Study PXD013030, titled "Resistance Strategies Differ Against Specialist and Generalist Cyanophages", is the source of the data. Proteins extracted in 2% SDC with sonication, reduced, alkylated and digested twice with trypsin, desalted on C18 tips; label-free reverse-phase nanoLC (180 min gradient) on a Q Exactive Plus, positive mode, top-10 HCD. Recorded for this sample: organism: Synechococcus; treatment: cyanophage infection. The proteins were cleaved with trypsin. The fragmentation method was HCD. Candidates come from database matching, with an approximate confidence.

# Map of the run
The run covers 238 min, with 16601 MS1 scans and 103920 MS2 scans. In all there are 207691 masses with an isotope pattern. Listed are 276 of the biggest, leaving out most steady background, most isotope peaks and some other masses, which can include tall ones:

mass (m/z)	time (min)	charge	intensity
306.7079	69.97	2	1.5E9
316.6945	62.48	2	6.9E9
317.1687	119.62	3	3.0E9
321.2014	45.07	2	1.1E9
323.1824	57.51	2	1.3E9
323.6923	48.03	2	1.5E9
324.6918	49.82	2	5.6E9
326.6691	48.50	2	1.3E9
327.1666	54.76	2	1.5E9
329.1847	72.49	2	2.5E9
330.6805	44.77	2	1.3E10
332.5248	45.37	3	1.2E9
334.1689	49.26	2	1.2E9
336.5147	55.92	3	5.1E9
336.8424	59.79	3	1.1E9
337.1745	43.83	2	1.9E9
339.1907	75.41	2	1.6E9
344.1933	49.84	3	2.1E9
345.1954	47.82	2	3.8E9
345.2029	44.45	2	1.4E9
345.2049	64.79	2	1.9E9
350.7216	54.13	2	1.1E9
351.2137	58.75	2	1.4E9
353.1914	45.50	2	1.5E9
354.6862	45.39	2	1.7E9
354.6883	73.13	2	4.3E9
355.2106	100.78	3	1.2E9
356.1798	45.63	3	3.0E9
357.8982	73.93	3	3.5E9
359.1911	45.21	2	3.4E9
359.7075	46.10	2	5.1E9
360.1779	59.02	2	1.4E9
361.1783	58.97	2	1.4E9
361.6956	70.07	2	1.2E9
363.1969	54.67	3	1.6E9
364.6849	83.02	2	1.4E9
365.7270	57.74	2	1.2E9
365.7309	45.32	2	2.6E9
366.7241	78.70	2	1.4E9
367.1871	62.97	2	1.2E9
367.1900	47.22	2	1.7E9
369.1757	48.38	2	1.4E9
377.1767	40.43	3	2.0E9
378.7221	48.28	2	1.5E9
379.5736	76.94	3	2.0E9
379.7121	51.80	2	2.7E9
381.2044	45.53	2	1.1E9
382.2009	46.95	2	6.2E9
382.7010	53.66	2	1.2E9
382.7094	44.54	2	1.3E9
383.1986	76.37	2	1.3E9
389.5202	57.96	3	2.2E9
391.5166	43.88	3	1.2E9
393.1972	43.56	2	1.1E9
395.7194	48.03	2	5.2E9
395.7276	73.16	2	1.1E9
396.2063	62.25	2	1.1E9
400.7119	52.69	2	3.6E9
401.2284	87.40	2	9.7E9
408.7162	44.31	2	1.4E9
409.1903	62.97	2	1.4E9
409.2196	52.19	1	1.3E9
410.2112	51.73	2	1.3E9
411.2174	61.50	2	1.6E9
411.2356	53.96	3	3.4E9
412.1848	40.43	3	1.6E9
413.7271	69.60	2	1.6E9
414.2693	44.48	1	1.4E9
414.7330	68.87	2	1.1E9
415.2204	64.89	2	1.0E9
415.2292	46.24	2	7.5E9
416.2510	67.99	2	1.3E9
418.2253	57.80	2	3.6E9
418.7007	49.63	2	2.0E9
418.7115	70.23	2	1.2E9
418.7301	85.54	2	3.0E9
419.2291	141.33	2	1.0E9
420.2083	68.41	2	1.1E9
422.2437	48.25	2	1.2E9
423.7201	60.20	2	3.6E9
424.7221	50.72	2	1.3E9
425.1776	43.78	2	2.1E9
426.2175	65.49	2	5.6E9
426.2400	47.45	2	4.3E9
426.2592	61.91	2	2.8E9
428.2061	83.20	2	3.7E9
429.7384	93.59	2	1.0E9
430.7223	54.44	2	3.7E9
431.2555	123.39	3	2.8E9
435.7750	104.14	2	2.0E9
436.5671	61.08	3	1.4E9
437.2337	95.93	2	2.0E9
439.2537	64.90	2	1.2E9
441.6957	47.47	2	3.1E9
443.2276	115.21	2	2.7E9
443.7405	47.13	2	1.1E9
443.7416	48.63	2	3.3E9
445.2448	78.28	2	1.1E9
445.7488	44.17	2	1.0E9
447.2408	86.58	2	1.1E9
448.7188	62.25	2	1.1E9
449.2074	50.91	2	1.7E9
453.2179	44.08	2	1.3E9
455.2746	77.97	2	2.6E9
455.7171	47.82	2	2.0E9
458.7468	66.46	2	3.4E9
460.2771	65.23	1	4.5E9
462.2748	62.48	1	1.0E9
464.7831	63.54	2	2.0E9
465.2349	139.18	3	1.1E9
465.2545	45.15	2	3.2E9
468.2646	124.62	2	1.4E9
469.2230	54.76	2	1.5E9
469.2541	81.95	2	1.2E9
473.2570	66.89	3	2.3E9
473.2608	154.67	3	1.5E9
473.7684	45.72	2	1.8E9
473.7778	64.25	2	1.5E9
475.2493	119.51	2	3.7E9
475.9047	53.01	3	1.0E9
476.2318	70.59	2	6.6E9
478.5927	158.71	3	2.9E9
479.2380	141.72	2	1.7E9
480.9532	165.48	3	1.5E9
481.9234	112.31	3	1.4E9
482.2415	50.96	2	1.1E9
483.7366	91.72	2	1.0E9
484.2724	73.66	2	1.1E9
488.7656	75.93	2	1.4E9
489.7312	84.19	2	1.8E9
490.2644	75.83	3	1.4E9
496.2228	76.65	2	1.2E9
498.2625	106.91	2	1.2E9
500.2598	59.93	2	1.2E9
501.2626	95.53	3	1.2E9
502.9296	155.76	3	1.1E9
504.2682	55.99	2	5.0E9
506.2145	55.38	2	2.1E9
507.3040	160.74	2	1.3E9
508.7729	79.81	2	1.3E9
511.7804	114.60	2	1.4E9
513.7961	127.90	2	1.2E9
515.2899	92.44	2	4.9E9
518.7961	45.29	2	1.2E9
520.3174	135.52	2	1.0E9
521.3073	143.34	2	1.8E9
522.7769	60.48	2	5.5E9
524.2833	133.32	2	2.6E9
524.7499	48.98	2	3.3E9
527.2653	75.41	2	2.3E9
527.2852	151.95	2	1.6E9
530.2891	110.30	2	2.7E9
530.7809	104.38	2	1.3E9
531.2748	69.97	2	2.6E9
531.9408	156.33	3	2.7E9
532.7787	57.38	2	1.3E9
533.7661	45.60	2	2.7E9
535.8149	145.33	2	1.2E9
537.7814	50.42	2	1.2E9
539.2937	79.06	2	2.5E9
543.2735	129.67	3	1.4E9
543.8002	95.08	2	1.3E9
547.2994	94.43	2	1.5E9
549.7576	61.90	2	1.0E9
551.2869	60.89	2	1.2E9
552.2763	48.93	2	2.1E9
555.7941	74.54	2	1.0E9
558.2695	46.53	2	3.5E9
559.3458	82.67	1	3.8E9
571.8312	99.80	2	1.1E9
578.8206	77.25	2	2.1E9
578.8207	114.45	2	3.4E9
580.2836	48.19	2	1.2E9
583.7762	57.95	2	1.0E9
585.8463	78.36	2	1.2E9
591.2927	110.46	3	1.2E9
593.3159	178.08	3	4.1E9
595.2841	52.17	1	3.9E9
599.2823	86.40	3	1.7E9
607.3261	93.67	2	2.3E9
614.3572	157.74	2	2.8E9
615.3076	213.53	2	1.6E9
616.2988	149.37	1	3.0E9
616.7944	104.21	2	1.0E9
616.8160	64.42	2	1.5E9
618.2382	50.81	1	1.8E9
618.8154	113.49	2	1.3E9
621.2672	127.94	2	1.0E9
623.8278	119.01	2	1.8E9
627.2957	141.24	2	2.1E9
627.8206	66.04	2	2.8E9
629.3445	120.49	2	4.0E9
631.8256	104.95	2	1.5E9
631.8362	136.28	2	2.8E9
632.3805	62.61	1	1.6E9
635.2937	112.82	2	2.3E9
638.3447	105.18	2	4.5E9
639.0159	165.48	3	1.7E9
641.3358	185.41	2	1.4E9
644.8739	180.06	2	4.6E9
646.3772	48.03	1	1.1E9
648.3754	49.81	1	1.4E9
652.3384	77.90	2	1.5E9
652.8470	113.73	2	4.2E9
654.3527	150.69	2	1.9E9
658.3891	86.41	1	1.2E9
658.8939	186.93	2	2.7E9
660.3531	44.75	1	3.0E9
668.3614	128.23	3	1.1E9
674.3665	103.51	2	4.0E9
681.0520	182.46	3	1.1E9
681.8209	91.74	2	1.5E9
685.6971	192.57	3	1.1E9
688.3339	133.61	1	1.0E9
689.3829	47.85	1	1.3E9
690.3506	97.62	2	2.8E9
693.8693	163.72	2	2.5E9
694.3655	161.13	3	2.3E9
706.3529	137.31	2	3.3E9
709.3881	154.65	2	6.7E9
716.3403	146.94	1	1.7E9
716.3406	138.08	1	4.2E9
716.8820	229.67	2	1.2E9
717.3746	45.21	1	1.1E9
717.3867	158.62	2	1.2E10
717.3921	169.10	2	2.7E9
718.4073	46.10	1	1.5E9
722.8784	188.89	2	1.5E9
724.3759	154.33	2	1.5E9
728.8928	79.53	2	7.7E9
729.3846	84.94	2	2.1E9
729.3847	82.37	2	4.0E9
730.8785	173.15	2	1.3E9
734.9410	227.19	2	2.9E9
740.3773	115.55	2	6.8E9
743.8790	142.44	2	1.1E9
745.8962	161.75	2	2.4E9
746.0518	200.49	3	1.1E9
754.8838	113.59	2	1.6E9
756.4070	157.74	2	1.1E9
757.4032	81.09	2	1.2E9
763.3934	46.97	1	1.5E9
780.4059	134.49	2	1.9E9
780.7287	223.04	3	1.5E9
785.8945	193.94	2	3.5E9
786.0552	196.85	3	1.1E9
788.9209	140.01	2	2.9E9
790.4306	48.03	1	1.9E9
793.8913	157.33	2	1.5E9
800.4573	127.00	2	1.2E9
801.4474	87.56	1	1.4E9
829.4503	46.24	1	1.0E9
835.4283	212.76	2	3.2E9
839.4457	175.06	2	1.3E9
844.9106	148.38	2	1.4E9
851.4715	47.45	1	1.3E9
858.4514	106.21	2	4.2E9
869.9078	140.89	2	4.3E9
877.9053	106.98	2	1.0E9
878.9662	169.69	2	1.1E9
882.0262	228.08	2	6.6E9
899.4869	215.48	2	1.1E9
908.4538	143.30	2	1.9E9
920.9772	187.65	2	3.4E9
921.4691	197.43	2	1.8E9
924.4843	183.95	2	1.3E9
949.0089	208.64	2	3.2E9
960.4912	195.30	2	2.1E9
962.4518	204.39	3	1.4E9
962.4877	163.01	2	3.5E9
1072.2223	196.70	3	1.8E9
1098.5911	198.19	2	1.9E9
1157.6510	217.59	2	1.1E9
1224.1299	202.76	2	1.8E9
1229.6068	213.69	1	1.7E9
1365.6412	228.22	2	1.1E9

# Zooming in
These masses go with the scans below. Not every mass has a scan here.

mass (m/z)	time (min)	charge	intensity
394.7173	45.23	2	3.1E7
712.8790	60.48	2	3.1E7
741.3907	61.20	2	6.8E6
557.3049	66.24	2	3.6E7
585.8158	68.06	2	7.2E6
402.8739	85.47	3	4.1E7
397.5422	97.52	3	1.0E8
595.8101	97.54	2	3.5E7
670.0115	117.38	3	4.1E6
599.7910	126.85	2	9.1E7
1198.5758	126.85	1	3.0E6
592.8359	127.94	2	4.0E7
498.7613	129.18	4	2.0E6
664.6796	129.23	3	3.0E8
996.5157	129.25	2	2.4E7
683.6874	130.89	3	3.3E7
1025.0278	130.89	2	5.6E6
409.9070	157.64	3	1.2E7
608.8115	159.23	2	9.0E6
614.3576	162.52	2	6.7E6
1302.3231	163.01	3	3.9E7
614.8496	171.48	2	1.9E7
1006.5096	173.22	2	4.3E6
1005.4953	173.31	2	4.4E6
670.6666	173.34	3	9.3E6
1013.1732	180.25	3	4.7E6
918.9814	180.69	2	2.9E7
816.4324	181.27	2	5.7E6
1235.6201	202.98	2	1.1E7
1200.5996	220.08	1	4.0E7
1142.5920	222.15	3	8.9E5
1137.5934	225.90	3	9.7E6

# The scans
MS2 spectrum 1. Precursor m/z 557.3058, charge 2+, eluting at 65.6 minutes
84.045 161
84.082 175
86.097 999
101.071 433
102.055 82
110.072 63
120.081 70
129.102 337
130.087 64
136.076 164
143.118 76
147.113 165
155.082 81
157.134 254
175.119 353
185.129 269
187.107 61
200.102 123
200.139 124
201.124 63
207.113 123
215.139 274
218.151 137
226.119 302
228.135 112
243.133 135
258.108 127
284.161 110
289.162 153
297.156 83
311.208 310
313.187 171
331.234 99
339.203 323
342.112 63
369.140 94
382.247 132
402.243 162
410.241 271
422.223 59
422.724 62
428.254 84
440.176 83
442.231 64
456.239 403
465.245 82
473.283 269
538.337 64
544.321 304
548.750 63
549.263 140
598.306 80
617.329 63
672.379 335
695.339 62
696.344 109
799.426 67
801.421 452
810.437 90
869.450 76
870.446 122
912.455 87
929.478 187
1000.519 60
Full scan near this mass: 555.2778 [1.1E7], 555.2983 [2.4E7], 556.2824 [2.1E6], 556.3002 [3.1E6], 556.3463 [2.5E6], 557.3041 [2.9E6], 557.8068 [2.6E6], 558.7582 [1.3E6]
Proposed peptide: LAQEQAALNR (very high, 99%)
Marked peaks:
E-H2O immonium: 84.045
L/I immonium: 86.097
Q immonium: 101.071
E immonium: 102.055
a2: 157.134
y1: 175.119
b2: 185.129
internal AQ: 200.102
internal LN-CO: 200.139
internal LN: 228.135
internal QE: 258.108
y2: 289.162
b3: 313.187
y3: 402.243
b4: 442.231
y8-H2O++: 456.239
y8++: 465.245
y4: 473.283
y5: 544.321
y6: 672.379
b7-NH3: 695.339
y7: 801.421
y8-NH3: 912.455
y8: 929.478
y9: 1000.519

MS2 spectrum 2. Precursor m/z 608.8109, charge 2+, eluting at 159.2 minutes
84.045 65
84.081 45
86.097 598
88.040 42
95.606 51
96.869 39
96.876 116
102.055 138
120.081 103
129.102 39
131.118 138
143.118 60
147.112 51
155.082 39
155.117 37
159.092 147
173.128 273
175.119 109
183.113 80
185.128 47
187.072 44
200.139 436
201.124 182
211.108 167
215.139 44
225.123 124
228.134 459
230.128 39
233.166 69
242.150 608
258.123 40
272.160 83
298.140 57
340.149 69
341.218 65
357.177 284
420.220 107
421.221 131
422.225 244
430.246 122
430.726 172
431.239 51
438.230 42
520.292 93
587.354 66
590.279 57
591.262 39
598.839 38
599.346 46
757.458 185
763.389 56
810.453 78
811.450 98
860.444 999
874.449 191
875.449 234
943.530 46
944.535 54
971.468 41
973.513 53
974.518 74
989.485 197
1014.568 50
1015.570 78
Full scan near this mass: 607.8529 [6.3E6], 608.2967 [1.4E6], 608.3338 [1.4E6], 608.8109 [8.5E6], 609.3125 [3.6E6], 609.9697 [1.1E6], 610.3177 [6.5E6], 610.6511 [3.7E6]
Proposed peptide: NLEPGWTLMR (very high, 99%)
Marked peaks:
E-H2O immonium: 84.045
L/I immonium: 86.097
E immonium: 102.055
internal PG: 155.082
W immonium: 159.092
y1: 175.119
a2: 200.139
b2-NH3: 211.108
internal TL: 215.139
b2: 228.134
b3-NH3: 340.149
b3: 357.177
y7++: 430.726
y4: 520.292
y6: 763.389
y7: 860.444
y8-H2O: 971.468
y8: 989.485

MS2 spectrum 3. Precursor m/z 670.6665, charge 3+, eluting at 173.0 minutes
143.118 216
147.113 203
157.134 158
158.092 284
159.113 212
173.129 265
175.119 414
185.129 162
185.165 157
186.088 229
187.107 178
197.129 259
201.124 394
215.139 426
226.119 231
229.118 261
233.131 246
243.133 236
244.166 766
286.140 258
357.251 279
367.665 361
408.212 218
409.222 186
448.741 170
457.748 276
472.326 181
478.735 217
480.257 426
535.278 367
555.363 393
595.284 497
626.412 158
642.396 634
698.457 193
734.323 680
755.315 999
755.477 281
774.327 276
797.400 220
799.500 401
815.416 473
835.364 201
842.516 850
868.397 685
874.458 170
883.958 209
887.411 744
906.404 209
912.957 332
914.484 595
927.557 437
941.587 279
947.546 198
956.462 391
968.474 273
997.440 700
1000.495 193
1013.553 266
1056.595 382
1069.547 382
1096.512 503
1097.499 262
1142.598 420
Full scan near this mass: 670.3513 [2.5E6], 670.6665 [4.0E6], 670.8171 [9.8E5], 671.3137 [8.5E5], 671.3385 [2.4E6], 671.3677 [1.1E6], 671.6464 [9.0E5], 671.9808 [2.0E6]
Proposed peptide: NAFRPQTVVELC[+57.0215]DAFSR (very high, 99%)
Marked peaks:
a2: 158.092
y1: 175.119
b2: 186.088
b7++: 408.212
y3: 409.222
b8-H2O++: 448.741
b8++: 457.748
y4: 480.257
y5: 595.284
y6: 755.315
b7-H2O: 797.400
b7: 815.416
y7: 868.397
y15++: 912.957
b8: 914.484
y8: 997.440
b9: 1013.553
y9: 1096.512
b10: 1142.598
Likely co-fragmented peptide: ELRPGSC[+57.0215]VGLVSISPGILR, 3+, precursor 670.71. Ions: b2 243.133, y5 555.363, y6 642.396, y7 755.477, y8 842.516, b9 956.462, b10 1069.547

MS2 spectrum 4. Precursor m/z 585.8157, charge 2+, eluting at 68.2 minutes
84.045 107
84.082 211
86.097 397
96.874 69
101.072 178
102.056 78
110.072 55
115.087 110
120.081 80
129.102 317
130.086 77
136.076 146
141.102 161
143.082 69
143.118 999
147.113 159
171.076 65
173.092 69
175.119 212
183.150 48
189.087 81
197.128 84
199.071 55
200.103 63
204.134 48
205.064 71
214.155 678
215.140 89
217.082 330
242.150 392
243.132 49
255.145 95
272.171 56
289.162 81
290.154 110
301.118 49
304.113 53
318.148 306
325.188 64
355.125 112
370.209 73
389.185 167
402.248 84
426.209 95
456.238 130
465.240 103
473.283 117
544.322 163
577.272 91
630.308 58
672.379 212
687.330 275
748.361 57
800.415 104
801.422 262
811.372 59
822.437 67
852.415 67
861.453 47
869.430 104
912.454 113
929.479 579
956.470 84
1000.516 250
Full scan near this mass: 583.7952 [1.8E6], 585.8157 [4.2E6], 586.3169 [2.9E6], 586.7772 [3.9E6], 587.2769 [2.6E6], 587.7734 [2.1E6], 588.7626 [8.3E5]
Against scan 1, this peptide measures about 57.02 Da heavier. Recurring here: that scan's y3, y4, y5, y6, y7, y8, y8++ and y9. Shifted by that mass: scan 1's b2 to 242.150, b3 to 370.209.
Proposed peptide: [+57.0215]-LAQEQAALNR (moderate, 70%) or something unlisted (very low, 30%)
Marked peaks:
E-H2O immonium: 84.045
L/I immonium: 86.097
Q immonium: 101.072
E immonium: 102.056
internal AA-CO: 115.087
internal AA: 143.082
a1: 143.118
y1: 175.119
internal AQ: 200.103
a2: 214.155
b2: 242.150
y2: 289.162
b3: 370.209
y3: 402.248
y8-H2O++: 456.238
y8++: 465.240
y4: 473.283
y5: 544.322
y6: 672.379
y7: 801.422
y8-NH3: 912.454
y8: 929.479
y9: 1000.516

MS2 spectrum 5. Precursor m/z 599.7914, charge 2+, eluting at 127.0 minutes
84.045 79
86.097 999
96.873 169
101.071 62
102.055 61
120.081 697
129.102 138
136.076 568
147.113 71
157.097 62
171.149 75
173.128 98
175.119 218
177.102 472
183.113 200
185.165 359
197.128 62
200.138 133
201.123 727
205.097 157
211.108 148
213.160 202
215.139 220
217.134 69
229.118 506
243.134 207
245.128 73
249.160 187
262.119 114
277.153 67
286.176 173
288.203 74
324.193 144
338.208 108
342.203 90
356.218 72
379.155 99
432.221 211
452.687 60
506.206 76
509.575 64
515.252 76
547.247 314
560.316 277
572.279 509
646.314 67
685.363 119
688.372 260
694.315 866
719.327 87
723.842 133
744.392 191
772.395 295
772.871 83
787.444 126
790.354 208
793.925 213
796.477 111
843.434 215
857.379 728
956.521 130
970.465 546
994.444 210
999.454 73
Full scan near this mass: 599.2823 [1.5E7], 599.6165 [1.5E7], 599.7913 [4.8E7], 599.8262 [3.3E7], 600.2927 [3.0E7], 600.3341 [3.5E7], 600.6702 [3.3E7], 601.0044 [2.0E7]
Proposed peptide: EVLYFDQER (very high, 99%)
Marked peaks:
E-H2O immonium: 84.045
L/I immonium: 86.097
Q immonium: 101.071
a1: 102.055
F immonium: 120.081
Y immonium: 136.076
y1: 175.119
internal VL-CO: 185.165
a2: 201.123
b2-H2O: 211.108
internal VL: 213.160
b2: 229.118
internal LY-CO: 249.160
internal LY: 277.153
b3-H2O: 324.193
b3: 342.203
y3: 432.221
y4: 547.247
y5: 694.315
y6: 857.379
y7: 970.465

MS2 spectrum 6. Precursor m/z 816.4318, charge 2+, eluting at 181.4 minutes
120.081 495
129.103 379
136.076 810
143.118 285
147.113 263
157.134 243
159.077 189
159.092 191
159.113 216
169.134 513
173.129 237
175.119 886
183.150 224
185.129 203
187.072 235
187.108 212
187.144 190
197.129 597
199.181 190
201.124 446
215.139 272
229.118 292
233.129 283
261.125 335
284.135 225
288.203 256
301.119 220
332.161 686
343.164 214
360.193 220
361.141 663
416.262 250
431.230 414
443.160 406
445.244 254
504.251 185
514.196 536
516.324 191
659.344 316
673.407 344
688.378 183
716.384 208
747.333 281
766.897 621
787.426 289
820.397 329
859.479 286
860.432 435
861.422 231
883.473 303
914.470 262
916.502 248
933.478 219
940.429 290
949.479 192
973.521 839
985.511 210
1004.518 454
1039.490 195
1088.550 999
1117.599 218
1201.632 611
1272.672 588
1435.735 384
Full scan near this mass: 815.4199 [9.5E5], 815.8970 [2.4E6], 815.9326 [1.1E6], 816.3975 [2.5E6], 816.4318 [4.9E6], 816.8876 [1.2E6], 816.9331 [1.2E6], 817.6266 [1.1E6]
Proposed peptide: VPYALDGGWSAVQLR (very high, 99%)
Marked peaks:
Y immonium: 136.076
internal AL-CO: 157.134
internal SA: 159.077
W immonium: 159.092
a2: 169.134
y1: 175.119
internal AL: 185.129
b2: 197.129
internal LD-CO: 201.124
internal LD: 229.118
internal PY-CO: 233.129
internal PY: 261.125
y2: 288.203
internal PYA: 332.161
internal LDGG: 343.164
b3: 360.193
y3: 416.262
b4: 431.230
internal PYAL: 445.244
b6: 659.344
y6: 673.407
y14++: 766.897
y7: 859.479
y8: 916.502
y9: 973.521
y10: 1088.550
y11: 1201.632
y12: 1272.672
y13: 1435.735

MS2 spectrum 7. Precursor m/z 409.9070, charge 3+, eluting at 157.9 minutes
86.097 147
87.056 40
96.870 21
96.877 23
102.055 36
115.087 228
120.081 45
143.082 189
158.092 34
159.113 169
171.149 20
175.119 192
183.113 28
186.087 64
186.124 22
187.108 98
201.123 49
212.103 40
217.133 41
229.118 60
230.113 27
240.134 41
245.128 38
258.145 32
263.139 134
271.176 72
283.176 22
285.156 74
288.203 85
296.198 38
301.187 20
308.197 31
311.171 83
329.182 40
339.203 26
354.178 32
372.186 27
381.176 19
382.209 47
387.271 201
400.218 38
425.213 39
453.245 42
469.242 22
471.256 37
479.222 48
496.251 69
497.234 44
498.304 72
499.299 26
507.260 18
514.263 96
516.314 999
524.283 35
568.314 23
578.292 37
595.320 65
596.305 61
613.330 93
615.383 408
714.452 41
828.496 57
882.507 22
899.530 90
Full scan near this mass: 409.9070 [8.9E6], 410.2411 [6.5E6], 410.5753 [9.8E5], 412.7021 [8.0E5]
Proposed peptide: AASVANVVEVLR (very high, 99%)
Marked peaks:
L/I immonium: 86.097
N immonium: 87.056
E immonium: 102.055
a2: 115.087
b2: 143.082
y1-NH3: 158.092
internal SV-CO: 159.113
y1: 175.119
internal AN: 186.087
internal SV: 187.108
internal VE-CO: 201.123
b3-H2O: 212.103
internal VE: 229.118
b3: 230.113
internal ASV-H2O: 240.134
internal ASV: 258.145
y2-NH3: 271.176
internal VAN: 285.156
y2: 288.203
a4: 301.187
y5++: 308.197
b4-H2O: 311.171
b4: 329.182
internal SVAN: 372.186
b5-H2O: 382.209
y3: 387.271
b5: 400.218
b6-H2O: 496.251
b6-NH3: 497.234
y4-H2O: 498.304
b6: 514.263
y4: 516.314
b7-H2O: 595.320
b7-NH3: 596.305
b7: 613.330
y5: 615.383
y6: 714.452
y7: 828.496
y8-NH3: 882.507
y8: 899.530

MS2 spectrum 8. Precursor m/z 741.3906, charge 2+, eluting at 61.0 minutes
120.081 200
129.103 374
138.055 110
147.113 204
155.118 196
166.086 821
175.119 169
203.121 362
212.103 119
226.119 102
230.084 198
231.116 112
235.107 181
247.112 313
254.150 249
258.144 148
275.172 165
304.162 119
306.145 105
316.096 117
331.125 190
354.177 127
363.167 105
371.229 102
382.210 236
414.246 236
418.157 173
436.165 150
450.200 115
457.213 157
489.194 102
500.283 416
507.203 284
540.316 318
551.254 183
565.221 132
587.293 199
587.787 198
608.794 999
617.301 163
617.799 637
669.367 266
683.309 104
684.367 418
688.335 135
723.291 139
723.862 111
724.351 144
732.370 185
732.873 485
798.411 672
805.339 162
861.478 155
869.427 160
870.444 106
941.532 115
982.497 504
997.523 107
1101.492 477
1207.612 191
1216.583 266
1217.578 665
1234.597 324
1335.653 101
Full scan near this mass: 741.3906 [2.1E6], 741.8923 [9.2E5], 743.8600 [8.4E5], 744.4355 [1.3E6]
Proposed peptide: [+57.0215]-RQDLVEPSPQQK (very low, 35%) or RQD[+57.0215]LVEPSPQQK (very low, 20%) or something unlisted (low, 45%)
The site of the modification is ambiguous.
Marked peaks (first sequence):
y1-H2O: 129.103
y1: 147.113
y2-NH3: 258.144
y2: 275.172
internal PQQ: 354.177
b3: 457.213
y4: 500.283
b5: 669.367
y6: 684.367
p-NH3++: 732.873
b6: 798.411
b8: 982.497
b10: 1207.612
b11: 1335.653

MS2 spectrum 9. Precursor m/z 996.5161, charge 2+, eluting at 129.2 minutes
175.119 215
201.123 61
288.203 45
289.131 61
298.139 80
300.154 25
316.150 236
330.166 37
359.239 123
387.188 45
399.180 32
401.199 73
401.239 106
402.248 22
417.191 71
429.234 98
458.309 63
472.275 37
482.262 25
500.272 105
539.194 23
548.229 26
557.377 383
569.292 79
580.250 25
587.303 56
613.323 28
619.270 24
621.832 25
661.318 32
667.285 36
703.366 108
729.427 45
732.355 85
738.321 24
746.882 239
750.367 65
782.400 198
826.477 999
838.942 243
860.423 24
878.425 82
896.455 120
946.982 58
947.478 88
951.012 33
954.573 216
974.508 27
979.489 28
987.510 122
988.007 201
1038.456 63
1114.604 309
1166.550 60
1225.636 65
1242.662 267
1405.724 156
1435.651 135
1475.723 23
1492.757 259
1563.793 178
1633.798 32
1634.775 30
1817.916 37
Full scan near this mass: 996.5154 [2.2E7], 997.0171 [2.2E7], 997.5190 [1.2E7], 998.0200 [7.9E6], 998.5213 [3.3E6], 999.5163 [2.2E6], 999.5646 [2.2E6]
Proposed peptide: VTDIASYQC[+57.0215]KPGDVVAIR (very high, 99%)
Marked peaks:
y1: 175.119
b2: 201.123
y2: 288.203
internal C[+57.0215]K: 289.131
b3-H2O: 298.139
internal DIA: 300.154
b3: 316.150
internal TDI: 330.166
y3: 359.239
internal DIAS: 387.188
internal TDIA: 401.199
a4: 401.239
internal QC[+57.0215]K: 417.191
b4: 429.234
y4: 458.309
a5: 472.275
b5-H2O: 482.262
b5: 500.272
internal SYQC[+57.0215]: 539.194
y5: 557.377
b6-H2O: 569.292
internal YQC[+57.0215]K: 580.250
b6: 587.303
y11-NH3++: 613.323
y11++: 621.832
y12++: 703.366
y7: 729.427
b7-H2O: 732.355
y13++: 746.882
b7: 750.367
y14++: 782.400
y8: 826.477
y15++: 838.942
b8-H2O: 860.423
b8: 878.425
y16++: 896.455
y17++: 946.982
y17++ isotope: 947.478
y9: 954.573
p-H2O++: 987.510
p-NH3++: 988.007
b9: 1038.456
y10: 1114.604
b10: 1166.550
y11-NH3: 1225.636
y11: 1242.662
y12: 1405.724
b13: 1435.651
y13-NH3: 1475.723
y13: 1492.757
y14: 1563.793
b15: 1633.798
b17: 1817.916

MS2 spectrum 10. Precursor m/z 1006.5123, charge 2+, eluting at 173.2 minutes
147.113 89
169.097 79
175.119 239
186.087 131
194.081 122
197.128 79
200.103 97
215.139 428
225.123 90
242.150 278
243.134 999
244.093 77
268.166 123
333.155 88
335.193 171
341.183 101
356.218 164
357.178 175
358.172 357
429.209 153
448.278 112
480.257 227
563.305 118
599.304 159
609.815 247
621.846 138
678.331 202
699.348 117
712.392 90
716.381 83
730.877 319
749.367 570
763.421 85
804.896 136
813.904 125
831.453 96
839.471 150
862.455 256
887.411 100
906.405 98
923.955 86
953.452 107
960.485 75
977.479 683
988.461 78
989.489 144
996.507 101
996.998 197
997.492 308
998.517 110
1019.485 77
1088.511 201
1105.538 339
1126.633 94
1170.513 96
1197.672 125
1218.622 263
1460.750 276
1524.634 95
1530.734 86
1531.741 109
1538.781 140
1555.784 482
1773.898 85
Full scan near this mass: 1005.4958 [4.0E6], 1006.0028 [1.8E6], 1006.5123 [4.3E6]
Proposed peptide: not identified

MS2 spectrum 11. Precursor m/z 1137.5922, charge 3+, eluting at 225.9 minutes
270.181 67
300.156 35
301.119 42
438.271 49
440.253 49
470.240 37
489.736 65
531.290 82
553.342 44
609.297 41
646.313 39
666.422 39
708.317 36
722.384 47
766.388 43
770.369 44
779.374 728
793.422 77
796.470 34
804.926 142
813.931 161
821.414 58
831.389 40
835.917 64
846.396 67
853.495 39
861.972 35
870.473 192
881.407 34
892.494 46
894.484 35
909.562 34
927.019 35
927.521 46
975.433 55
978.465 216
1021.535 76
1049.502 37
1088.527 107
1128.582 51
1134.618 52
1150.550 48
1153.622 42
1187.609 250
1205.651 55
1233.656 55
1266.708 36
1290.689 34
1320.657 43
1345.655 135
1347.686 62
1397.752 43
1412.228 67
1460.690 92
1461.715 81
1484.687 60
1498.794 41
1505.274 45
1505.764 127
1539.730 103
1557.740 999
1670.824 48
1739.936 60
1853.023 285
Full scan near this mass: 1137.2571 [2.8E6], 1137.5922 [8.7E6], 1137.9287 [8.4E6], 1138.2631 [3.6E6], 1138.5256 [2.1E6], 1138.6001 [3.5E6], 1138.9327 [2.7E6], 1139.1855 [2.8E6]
Proposed peptide: VGLMSVEDISRPLTQLLPN[+0.9840]GTVLEAEDTSPAR with an M+1 precursor (high, 90%)
Marked peaks:
b3: 270.181
internal PLTQ: 440.253
b5-H2O: 470.240
y5: 531.290
y6: 646.313
internal PLTQLL: 666.422
y15-H2O++: 770.369
y15++: 779.374
b15-H2O++: 804.926
b15++: 813.931
b8: 831.389
y16++: 835.917
y8: 846.396
b16++: 870.473
b17++: 927.019
b17++ isotope: 927.521
y9: 975.433
y10: 1088.527
b11: 1187.609
y23++: 1233.656
y13: 1345.655
b13: 1397.752
y26++: 1412.228
y14: 1460.690
b14: 1498.794
y28++: 1505.274
y28++ isotope: 1505.764
y15-H2O: 1539.730
y15: 1557.740
y16: 1670.824
b16: 1739.936
b17: 1853.023

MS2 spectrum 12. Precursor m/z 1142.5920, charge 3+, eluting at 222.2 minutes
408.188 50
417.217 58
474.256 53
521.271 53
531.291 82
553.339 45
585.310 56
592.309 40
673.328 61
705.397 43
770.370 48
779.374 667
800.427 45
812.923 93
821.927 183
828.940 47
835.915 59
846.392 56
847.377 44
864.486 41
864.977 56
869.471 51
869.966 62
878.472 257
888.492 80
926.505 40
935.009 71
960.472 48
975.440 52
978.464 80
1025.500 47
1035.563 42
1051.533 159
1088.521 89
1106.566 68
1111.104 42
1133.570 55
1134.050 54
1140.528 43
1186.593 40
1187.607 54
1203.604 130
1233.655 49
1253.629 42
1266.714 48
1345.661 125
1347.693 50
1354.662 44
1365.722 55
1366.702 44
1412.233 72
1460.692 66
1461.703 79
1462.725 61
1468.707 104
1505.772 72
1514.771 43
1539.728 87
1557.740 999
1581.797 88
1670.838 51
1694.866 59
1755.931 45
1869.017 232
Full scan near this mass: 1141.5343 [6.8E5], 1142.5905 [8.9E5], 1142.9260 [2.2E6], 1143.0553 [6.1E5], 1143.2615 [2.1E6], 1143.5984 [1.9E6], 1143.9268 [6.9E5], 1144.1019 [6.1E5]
Proposed peptide: VGLM[+15.9949]SVEDISRPLTQLLPN[+0.9840]GTVLEAEDTSPAR (very high, 99%)
Marked peaks:
b4: 417.217
y5: 531.291
b6-H2O: 585.310
y13++: 673.328
y15-H2O++: 770.370
y15++: 779.374
b15-H2O++: 812.923
b15++: 821.927
y16++: 835.915
y8: 846.392
b8: 847.377
b16-H2O++: 869.471
b16-NH3++: 869.966
b16++: 878.472
b17-NH3++: 926.505
b17++: 935.009
b9: 960.472
y9: 975.440
y10: 1088.521
b11-NH3: 1186.593
y11: 1187.607
b11: 1203.604
y23++: 1233.655
y13: 1345.661
y25++: 1347.693
y26++: 1412.233
y14: 1460.692
y14 isotope: 1461.703
b14: 1514.771
y15-H2O: 1539.728
y15: 1557.740
b30-H2O++: 1581.797
y16: 1670.838
b16: 1755.931
b17: 1869.017

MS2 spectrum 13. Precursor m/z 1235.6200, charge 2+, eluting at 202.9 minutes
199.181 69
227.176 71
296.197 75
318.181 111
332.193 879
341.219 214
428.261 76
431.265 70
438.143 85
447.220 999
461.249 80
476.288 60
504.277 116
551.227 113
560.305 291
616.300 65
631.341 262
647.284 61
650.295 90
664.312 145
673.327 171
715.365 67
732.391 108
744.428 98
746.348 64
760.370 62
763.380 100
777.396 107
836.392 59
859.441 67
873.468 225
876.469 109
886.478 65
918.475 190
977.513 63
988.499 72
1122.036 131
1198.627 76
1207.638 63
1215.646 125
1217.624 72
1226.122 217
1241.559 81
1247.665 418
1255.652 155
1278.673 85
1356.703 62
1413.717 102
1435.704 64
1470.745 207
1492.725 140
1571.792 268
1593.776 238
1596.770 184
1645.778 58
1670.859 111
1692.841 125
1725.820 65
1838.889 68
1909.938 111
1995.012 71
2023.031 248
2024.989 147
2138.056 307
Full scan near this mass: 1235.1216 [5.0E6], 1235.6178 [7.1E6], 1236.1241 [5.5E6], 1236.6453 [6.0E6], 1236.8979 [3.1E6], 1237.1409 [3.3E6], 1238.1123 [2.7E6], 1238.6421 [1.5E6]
Proposed peptide: not identified

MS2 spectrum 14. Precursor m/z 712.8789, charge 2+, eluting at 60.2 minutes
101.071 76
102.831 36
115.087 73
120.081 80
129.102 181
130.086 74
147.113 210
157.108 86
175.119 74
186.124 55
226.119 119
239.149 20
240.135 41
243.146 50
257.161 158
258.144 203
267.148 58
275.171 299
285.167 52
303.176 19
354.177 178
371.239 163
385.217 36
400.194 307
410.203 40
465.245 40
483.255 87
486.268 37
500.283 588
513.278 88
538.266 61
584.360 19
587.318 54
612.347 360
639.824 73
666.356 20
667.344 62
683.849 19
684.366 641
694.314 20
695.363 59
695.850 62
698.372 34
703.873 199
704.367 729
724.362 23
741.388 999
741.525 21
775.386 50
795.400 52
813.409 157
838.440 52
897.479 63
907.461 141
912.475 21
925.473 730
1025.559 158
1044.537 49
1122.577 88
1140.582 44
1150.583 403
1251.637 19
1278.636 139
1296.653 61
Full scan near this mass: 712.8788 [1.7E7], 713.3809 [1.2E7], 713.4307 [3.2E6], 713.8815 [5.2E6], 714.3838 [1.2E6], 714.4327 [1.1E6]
Proposed peptide: RQDLVEPSPQQK (very high, 99%)
Marked peaks:
Q immonium: 101.071
y1-H2O: 129.102
y1-NH3: 130.086
y1: 147.113
internal PQ: 226.119
y2-H2O: 257.161
y2-NH3: 258.144
y2: 275.171
b2: 285.167
internal PQQ: 354.177
y3-H2O: 385.217
b3: 400.194
internal PSPQ: 410.203
y4-NH3: 483.255
y4: 500.283
b4: 513.278
y5: 587.318
b5: 612.347
b11++: 639.824
y6-H2O: 666.356
y6-NH3: 667.344
y6: 684.366
p-H2O++: 703.873
p-NH3++: 704.367
b6-NH3: 724.362
b6: 741.388
y7-H2O: 795.400
y7: 813.409
b7: 838.440
a8: 897.479
b8-H2O: 907.461
y8: 912.475
b8: 925.473
y9: 1025.559
y10-H2O: 1122.577
y10: 1140.582
b10: 1150.583
b11: 1278.636

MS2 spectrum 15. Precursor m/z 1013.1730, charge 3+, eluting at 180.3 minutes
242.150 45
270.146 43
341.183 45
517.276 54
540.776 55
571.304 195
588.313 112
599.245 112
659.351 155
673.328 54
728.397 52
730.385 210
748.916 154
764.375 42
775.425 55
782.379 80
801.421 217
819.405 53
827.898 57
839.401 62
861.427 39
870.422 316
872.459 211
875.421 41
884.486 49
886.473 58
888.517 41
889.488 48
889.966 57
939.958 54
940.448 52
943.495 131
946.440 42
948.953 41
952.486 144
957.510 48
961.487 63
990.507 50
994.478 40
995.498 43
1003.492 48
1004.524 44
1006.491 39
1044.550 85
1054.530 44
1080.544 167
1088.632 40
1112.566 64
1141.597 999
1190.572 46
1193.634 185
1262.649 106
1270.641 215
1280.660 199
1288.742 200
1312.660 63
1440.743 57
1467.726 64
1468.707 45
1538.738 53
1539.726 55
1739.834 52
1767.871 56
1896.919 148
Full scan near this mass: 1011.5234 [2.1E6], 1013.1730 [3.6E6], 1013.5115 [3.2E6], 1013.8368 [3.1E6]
Proposed peptide: AASGHTGSLGLQLSW[+15.9949]DGLEPTAAAAAAAEAAR (moderate, 75%) or something unlisted (very low, 25%)
Marked peaks:
internal LQ: 242.150
internal PTA: 270.146
internal PTAA: 341.183
y5: 517.276
b12++: 540.776
y13++: 571.304
y6: 588.313
y7: 659.351
y8: 730.385
b9-H2O: 764.375
b9: 782.379
y9: 801.421
b17++: 827.898
b10: 839.401
y18-H2O++: 870.422
y10: 872.459
b19-H2O++: 939.958
b19-NH3++: 940.448
y11: 943.495
b19++: 948.953
b11: 952.486
y12: 1044.550
b12: 1080.544
y13: 1141.597
b13: 1193.634
b14-H2O: 1262.649
y14: 1270.641
b14: 1280.660
y16: 1440.743
y17-NH3: 1538.738
y18-H2O: 1739.834
b18: 1767.871
b19: 1896.919

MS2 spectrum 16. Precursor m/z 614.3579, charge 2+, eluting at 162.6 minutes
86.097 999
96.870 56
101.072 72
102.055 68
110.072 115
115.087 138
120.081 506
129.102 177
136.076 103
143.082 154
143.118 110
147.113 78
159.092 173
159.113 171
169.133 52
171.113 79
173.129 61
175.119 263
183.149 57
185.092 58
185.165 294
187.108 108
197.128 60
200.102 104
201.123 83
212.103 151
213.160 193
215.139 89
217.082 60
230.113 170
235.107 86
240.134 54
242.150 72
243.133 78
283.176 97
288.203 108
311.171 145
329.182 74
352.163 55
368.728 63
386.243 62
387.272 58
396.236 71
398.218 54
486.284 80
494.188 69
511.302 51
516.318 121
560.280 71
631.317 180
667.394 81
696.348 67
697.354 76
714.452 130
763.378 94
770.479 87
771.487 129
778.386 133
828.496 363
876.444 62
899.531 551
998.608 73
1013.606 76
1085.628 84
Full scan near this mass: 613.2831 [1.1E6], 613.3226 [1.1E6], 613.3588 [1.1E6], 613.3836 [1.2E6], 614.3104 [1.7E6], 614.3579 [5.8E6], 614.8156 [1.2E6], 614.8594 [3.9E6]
Same neutral mass as scan 7, in a different charge state, but 5 min later. The peaks in common include that scan's b4, y1, y2, y3, y4, y6, y7 and y8.
Proposed peptide: AASVANVVEVLR (very high, 99%)
Marked peaks:
L/I immonium: 86.097
E immonium: 102.055
a2: 115.087
b2: 143.082
internal VA-CO: 143.118
internal SV-CO: 159.113
internal VA: 171.113
y1: 175.119
internal VL-CO: 185.165
internal SV: 187.108
b3-H2O: 212.103
internal VL: 213.160
b3: 230.113
y2: 288.203
b4-H2O: 311.171
b4: 329.182
y3: 387.272
y4: 516.318
y6: 714.452
y7: 828.496
y8: 899.531
y9: 998.608
y10: 1085.628

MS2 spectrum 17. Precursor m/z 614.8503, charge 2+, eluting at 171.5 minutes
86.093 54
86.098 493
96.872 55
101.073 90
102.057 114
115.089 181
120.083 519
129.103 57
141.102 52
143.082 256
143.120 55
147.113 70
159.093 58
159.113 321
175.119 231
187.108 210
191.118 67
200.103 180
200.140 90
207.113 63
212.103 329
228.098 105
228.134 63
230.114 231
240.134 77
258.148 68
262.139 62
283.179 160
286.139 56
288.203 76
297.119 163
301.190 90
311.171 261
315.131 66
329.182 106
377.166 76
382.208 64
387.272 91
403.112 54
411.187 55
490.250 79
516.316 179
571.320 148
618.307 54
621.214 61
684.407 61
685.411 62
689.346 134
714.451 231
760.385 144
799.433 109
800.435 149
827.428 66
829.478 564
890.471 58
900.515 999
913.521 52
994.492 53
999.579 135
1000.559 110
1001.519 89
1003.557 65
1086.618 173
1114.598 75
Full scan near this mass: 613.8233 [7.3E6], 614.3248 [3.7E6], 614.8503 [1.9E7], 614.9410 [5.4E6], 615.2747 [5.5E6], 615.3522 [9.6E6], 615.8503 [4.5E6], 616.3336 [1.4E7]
Relative to scan 16, the neutral mass is about 0.98 Da heavier. Recurring here: that scan's b2, b3, b4, y1, y2, y3, y4 and y6. Moved by the same mass: that scan's y7 to 829.478, y8 to 900.515, y9 to 999.579, y10 to 1086.618.
Proposed peptide: AASVAN[+0.9840]VVEVLR (very high, 99%)
Marked peaks:
L/I immonium: 86.098
a2: 115.089
b2: 143.082
internal SV-CO: 159.113
y1: 175.119
internal SV: 187.108
b3-H2O: 212.103
b3: 230.114
internal VAN[+0.9840]: 286.139
y2: 288.203
a4: 301.190
b4-H2O: 311.171
b4: 329.182
b5-H2O: 382.208
y3: 387.272
y4: 516.316
y6: 714.451
y7: 829.478
y8: 900.515
y9: 999.579
y10: 1086.618

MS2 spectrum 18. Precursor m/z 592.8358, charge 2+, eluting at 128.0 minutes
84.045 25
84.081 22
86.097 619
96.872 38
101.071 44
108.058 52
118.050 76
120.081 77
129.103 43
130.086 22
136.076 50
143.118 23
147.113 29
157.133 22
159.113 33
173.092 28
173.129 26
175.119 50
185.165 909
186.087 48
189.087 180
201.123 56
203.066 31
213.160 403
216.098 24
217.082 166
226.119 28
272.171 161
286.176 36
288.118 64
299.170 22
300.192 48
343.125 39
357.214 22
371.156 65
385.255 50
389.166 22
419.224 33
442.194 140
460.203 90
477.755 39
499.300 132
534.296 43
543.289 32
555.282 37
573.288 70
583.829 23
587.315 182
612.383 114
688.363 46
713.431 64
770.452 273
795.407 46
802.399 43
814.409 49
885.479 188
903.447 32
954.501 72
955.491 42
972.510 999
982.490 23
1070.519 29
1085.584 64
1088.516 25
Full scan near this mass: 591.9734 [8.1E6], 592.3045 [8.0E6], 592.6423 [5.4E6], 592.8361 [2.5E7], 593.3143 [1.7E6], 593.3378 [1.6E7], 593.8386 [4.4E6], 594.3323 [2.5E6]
Proposed peptide: VLSDGTINLPR (very high, 99%)
Marked peaks:
L/I immonium: 86.097
internal LS-CO: 173.129
y1: 175.119
a2: 185.165
internal LS: 201.123
internal SD: 203.066
b2: 213.160
y2: 272.171
b3: 300.192
y3: 385.255
y9-H2O++: 477.755
y4: 499.300
y10-H2O++: 534.296
b6-H2O: 555.282
b6: 573.288
p-H2O++: 583.829
y5: 612.383
y6: 713.431
y7: 770.452
y8: 885.479
y9-H2O: 954.501
y9-NH3: 955.491
y9: 972.510

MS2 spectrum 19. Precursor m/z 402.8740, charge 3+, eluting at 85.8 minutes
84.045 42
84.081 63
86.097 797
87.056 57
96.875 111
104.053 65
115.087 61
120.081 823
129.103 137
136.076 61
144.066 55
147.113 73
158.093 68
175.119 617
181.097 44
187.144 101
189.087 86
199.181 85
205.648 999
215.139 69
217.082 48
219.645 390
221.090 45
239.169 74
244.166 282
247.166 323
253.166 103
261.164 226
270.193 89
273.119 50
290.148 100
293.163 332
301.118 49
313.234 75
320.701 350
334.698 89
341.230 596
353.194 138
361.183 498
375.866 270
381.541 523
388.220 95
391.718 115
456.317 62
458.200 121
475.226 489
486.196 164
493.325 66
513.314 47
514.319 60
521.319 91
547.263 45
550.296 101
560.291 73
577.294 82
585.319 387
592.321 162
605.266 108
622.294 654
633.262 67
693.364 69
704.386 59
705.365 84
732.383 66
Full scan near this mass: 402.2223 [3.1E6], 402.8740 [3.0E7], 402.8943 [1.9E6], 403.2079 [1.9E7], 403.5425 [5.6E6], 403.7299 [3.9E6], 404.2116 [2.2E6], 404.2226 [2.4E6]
Proposed peptide: LRAPM[+15.9949]FNADR (very high, 99%)
Marked peaks:
L/I immonium: 86.097
N immonium: 87.056
M immonium: 104.053
F immonium: 120.081
y1-NH3: 158.093
y1: 175.119
y3++: 181.097
b4++: 219.645
b2-NH3: 253.166
b2: 270.193
y2-NH3: 273.119
y2: 290.148
b5++: 293.163
a3: 313.234
b3: 341.230
y3: 361.183
p-CH4SO+++: 381.541
y4-NH3: 458.200
y4: 475.226
b5-CH4SO: 521.319
y9++: 547.263
b5: 585.319
y5-NH3: 605.266
y5: 622.294
b6: 732.383

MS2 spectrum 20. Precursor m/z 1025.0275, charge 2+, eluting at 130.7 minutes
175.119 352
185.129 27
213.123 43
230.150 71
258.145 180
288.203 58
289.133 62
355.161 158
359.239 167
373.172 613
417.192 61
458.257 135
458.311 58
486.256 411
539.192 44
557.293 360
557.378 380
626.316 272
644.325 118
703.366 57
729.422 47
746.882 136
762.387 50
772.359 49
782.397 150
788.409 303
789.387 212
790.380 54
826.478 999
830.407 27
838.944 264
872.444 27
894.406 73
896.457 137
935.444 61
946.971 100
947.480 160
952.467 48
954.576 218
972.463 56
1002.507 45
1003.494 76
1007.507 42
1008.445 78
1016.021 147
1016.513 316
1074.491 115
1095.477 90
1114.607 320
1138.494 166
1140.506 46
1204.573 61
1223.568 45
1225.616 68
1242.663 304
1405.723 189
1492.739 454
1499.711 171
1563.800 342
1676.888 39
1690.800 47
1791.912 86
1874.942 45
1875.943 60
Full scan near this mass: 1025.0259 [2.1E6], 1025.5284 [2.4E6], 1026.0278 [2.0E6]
Relative to scan 9, this peptide measures about 57.02 Da heavier. Shared peaks include that scan's y12++, y13, y13++, y14, y14++, y15++, y16++ and y17++. Shifted by that mass: scan 9's b2 to 258.145, b3 to 373.172, b4 to 486.256, b5 to 557.293, b6 to 644.325.
Proposed peptide: [+57.0215]-VTDIASYQC[+57.0215]KPGDVVAIR (high, 85%) or something unlisted (very low, 15%)
Marked peaks:
y1: 175.119
internal IA: 185.129
a2: 230.150
b2: 258.145
y2: 288.203
internal C[+57.0215]K: 289.133
b3-H2O: 355.161
y3: 359.239
b3: 373.172
internal QC[+57.0215]K: 417.192
y4: 458.311
b4: 486.256
internal SYQC[+57.0215]: 539.192
b5: 557.293
y5: 557.378
b6-H2O: 626.316
b6: 644.325
y12++: 703.366
y7: 729.422
y13++: 746.882
y14++: 782.397
b7-H2O: 789.387
y8: 826.478
y15++: 838.944
y16++: 896.457
b8: 935.444
y17++: 946.971
y17++ isotope: 947.480
y9: 954.576
p-H2O++: 1016.021
p-NH3++: 1016.513
b9: 1095.477
y10: 1114.607
b10: 1223.568
y11: 1242.663
y12: 1405.723
y13: 1492.739
y14: 1563.800
y15: 1676.888
b15: 1690.800
y16: 1791.912
b17: 1874.942
y17-NH3: 1875.943

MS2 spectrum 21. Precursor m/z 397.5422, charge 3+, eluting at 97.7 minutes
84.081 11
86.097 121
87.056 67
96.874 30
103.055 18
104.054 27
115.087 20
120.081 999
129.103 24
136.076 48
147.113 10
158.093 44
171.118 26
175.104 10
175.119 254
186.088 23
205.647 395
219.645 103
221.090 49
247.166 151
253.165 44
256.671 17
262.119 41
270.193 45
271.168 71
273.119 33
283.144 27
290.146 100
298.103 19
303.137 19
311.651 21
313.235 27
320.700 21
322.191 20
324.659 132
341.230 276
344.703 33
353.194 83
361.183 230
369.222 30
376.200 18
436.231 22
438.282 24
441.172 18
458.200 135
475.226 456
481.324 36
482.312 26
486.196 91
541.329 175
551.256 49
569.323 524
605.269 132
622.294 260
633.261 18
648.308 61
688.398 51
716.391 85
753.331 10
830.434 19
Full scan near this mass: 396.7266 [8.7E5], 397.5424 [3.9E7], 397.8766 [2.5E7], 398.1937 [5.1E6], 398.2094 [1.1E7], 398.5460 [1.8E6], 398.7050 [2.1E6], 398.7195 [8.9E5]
Against scan 19, this peptide measures about 16.00 Da lighter. Shared peaks include that scan's b2, b3, b4++, y1, y2, y3, y4 and y5. Moved by the same mass: scan 19's b5 to 569.323, b6 to 716.391.
Proposed peptide: LRAPMFNADR (very high, 99%)
Marked peaks:
L/I immonium: 86.097
N immonium: 87.056
M immonium: 104.054
F immonium: 120.081
y1-NH3: 158.093
b3++: 171.118
y1: 175.119
internal NA: 186.088
b4++: 219.645
b2-NH3: 253.165
internal FN: 262.119
b2: 270.193
y2-NH3: 273.119
y2: 290.146
y5-NH3++: 303.137
y5++: 311.651
a3: 313.235
b3: 341.230
y3: 361.183
b4: 438.282
y4-NH3: 458.200
y4: 475.226
a5: 541.329
b5: 569.323
y5-NH3: 605.269
y5: 622.294
a6: 688.398
b6: 716.391
y6: 753.331
b7: 830.434

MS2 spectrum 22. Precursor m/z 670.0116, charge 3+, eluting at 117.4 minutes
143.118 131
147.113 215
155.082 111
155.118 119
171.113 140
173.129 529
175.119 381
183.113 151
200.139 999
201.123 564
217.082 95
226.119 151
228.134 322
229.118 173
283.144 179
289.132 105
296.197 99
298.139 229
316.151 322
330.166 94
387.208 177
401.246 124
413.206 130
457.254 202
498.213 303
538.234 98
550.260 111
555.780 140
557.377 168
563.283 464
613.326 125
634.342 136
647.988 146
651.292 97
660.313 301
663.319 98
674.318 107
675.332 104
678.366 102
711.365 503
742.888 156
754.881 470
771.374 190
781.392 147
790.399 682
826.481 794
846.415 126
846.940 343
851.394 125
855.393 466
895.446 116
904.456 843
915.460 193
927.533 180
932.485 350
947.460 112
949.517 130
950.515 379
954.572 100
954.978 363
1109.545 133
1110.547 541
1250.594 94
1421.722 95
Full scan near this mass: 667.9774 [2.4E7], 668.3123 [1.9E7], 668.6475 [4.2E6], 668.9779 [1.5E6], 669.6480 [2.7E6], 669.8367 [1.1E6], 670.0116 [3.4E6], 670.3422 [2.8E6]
Proposed peptide: unknown

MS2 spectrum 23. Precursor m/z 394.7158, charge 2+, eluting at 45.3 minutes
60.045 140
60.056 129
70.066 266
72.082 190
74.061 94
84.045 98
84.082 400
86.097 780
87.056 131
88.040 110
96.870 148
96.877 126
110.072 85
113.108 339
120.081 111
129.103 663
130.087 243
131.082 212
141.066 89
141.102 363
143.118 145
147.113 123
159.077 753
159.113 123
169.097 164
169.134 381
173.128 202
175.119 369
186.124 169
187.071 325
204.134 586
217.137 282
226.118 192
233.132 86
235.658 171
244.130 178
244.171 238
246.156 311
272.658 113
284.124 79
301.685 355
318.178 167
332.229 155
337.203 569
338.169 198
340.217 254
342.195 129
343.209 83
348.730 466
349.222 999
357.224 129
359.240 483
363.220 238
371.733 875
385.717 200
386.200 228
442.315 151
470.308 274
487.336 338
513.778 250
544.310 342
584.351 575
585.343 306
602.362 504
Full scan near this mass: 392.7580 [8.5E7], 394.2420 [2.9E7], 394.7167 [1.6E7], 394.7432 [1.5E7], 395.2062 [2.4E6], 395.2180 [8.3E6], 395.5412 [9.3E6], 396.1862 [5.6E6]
Proposed peptide: DADKIAR (very high, 99%)
Marked peaks:
K-NH3 immonium: 84.082
L/I immonium: 86.097
a1: 88.040
a2: 159.077
y1: 175.119
b2: 187.071
y4-NH3++: 235.658
y4++: 244.171
y2: 246.156
y5++: 301.685
y6++: 337.203
y3: 359.240
p-NH3++: 386.200
y4-NH3: 470.308
y4: 487.336
y5-H2O: 584.351
y5: 602.362

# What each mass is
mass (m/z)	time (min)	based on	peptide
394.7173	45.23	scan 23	DADKIAR
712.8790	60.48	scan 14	RQDLVEPSPQQK
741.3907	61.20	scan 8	[+57.0215]-RQDLVEPSPQQK (only a guess)
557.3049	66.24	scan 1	LAQEQAALNR
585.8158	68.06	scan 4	[+57.0215]-LAQEQAALNR (uncertain)
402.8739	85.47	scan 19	LRAPM[+15.9949]FNADR
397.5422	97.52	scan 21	LRAPMFNADR
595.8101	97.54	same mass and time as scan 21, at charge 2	LRAPMFNADR
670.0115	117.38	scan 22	not assigned
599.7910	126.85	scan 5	EVLYFDQER
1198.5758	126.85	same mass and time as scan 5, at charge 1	EVLYFDQER
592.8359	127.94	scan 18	VLSDGTINLPR
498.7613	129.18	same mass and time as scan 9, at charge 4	VTDIASYQC[+57.0215]KPGDVVAIR
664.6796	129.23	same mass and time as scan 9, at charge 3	VTDIASYQC[+57.0215]KPGDVVAIR
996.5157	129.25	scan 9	VTDIASYQC[+57.0215]KPGDVVAIR
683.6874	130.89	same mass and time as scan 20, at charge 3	[+57.0215]-VTDIASYQC[+57.0215]KPGDVVAIR
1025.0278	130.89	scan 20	[+57.0215]-VTDIASYQC[+57.0215]KPGDVVAIR
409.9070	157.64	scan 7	AASVANVVEVLR
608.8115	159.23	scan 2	NLEPGWTLMR
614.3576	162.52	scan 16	AASVANVVEVLR
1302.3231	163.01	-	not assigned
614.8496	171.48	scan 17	AASVAN[+0.9840]VVEVLR
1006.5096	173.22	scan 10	not assigned
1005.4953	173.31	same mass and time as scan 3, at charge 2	NAFRPQTVVELC[+57.0215]DAFSR
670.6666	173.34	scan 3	NAFRPQTVVELC[+57.0215]DAFSR
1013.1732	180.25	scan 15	AASGHTGSLGLQLSW[+15.9949]DGLEPTAAAAAAAEAAR (uncertain)
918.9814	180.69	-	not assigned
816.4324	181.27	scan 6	VPYALDGGWSAVQLR
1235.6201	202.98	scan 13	not assigned
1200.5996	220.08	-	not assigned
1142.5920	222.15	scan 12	VGLM[+15.9949]SVEDISRPLTQLLPN[+0.9840]GTVLEAEDTSPAR
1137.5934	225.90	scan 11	VGLMSVEDISRPLTQLLPN[+0.9840]GTVLEAEDTSPAR with an M+1 precursor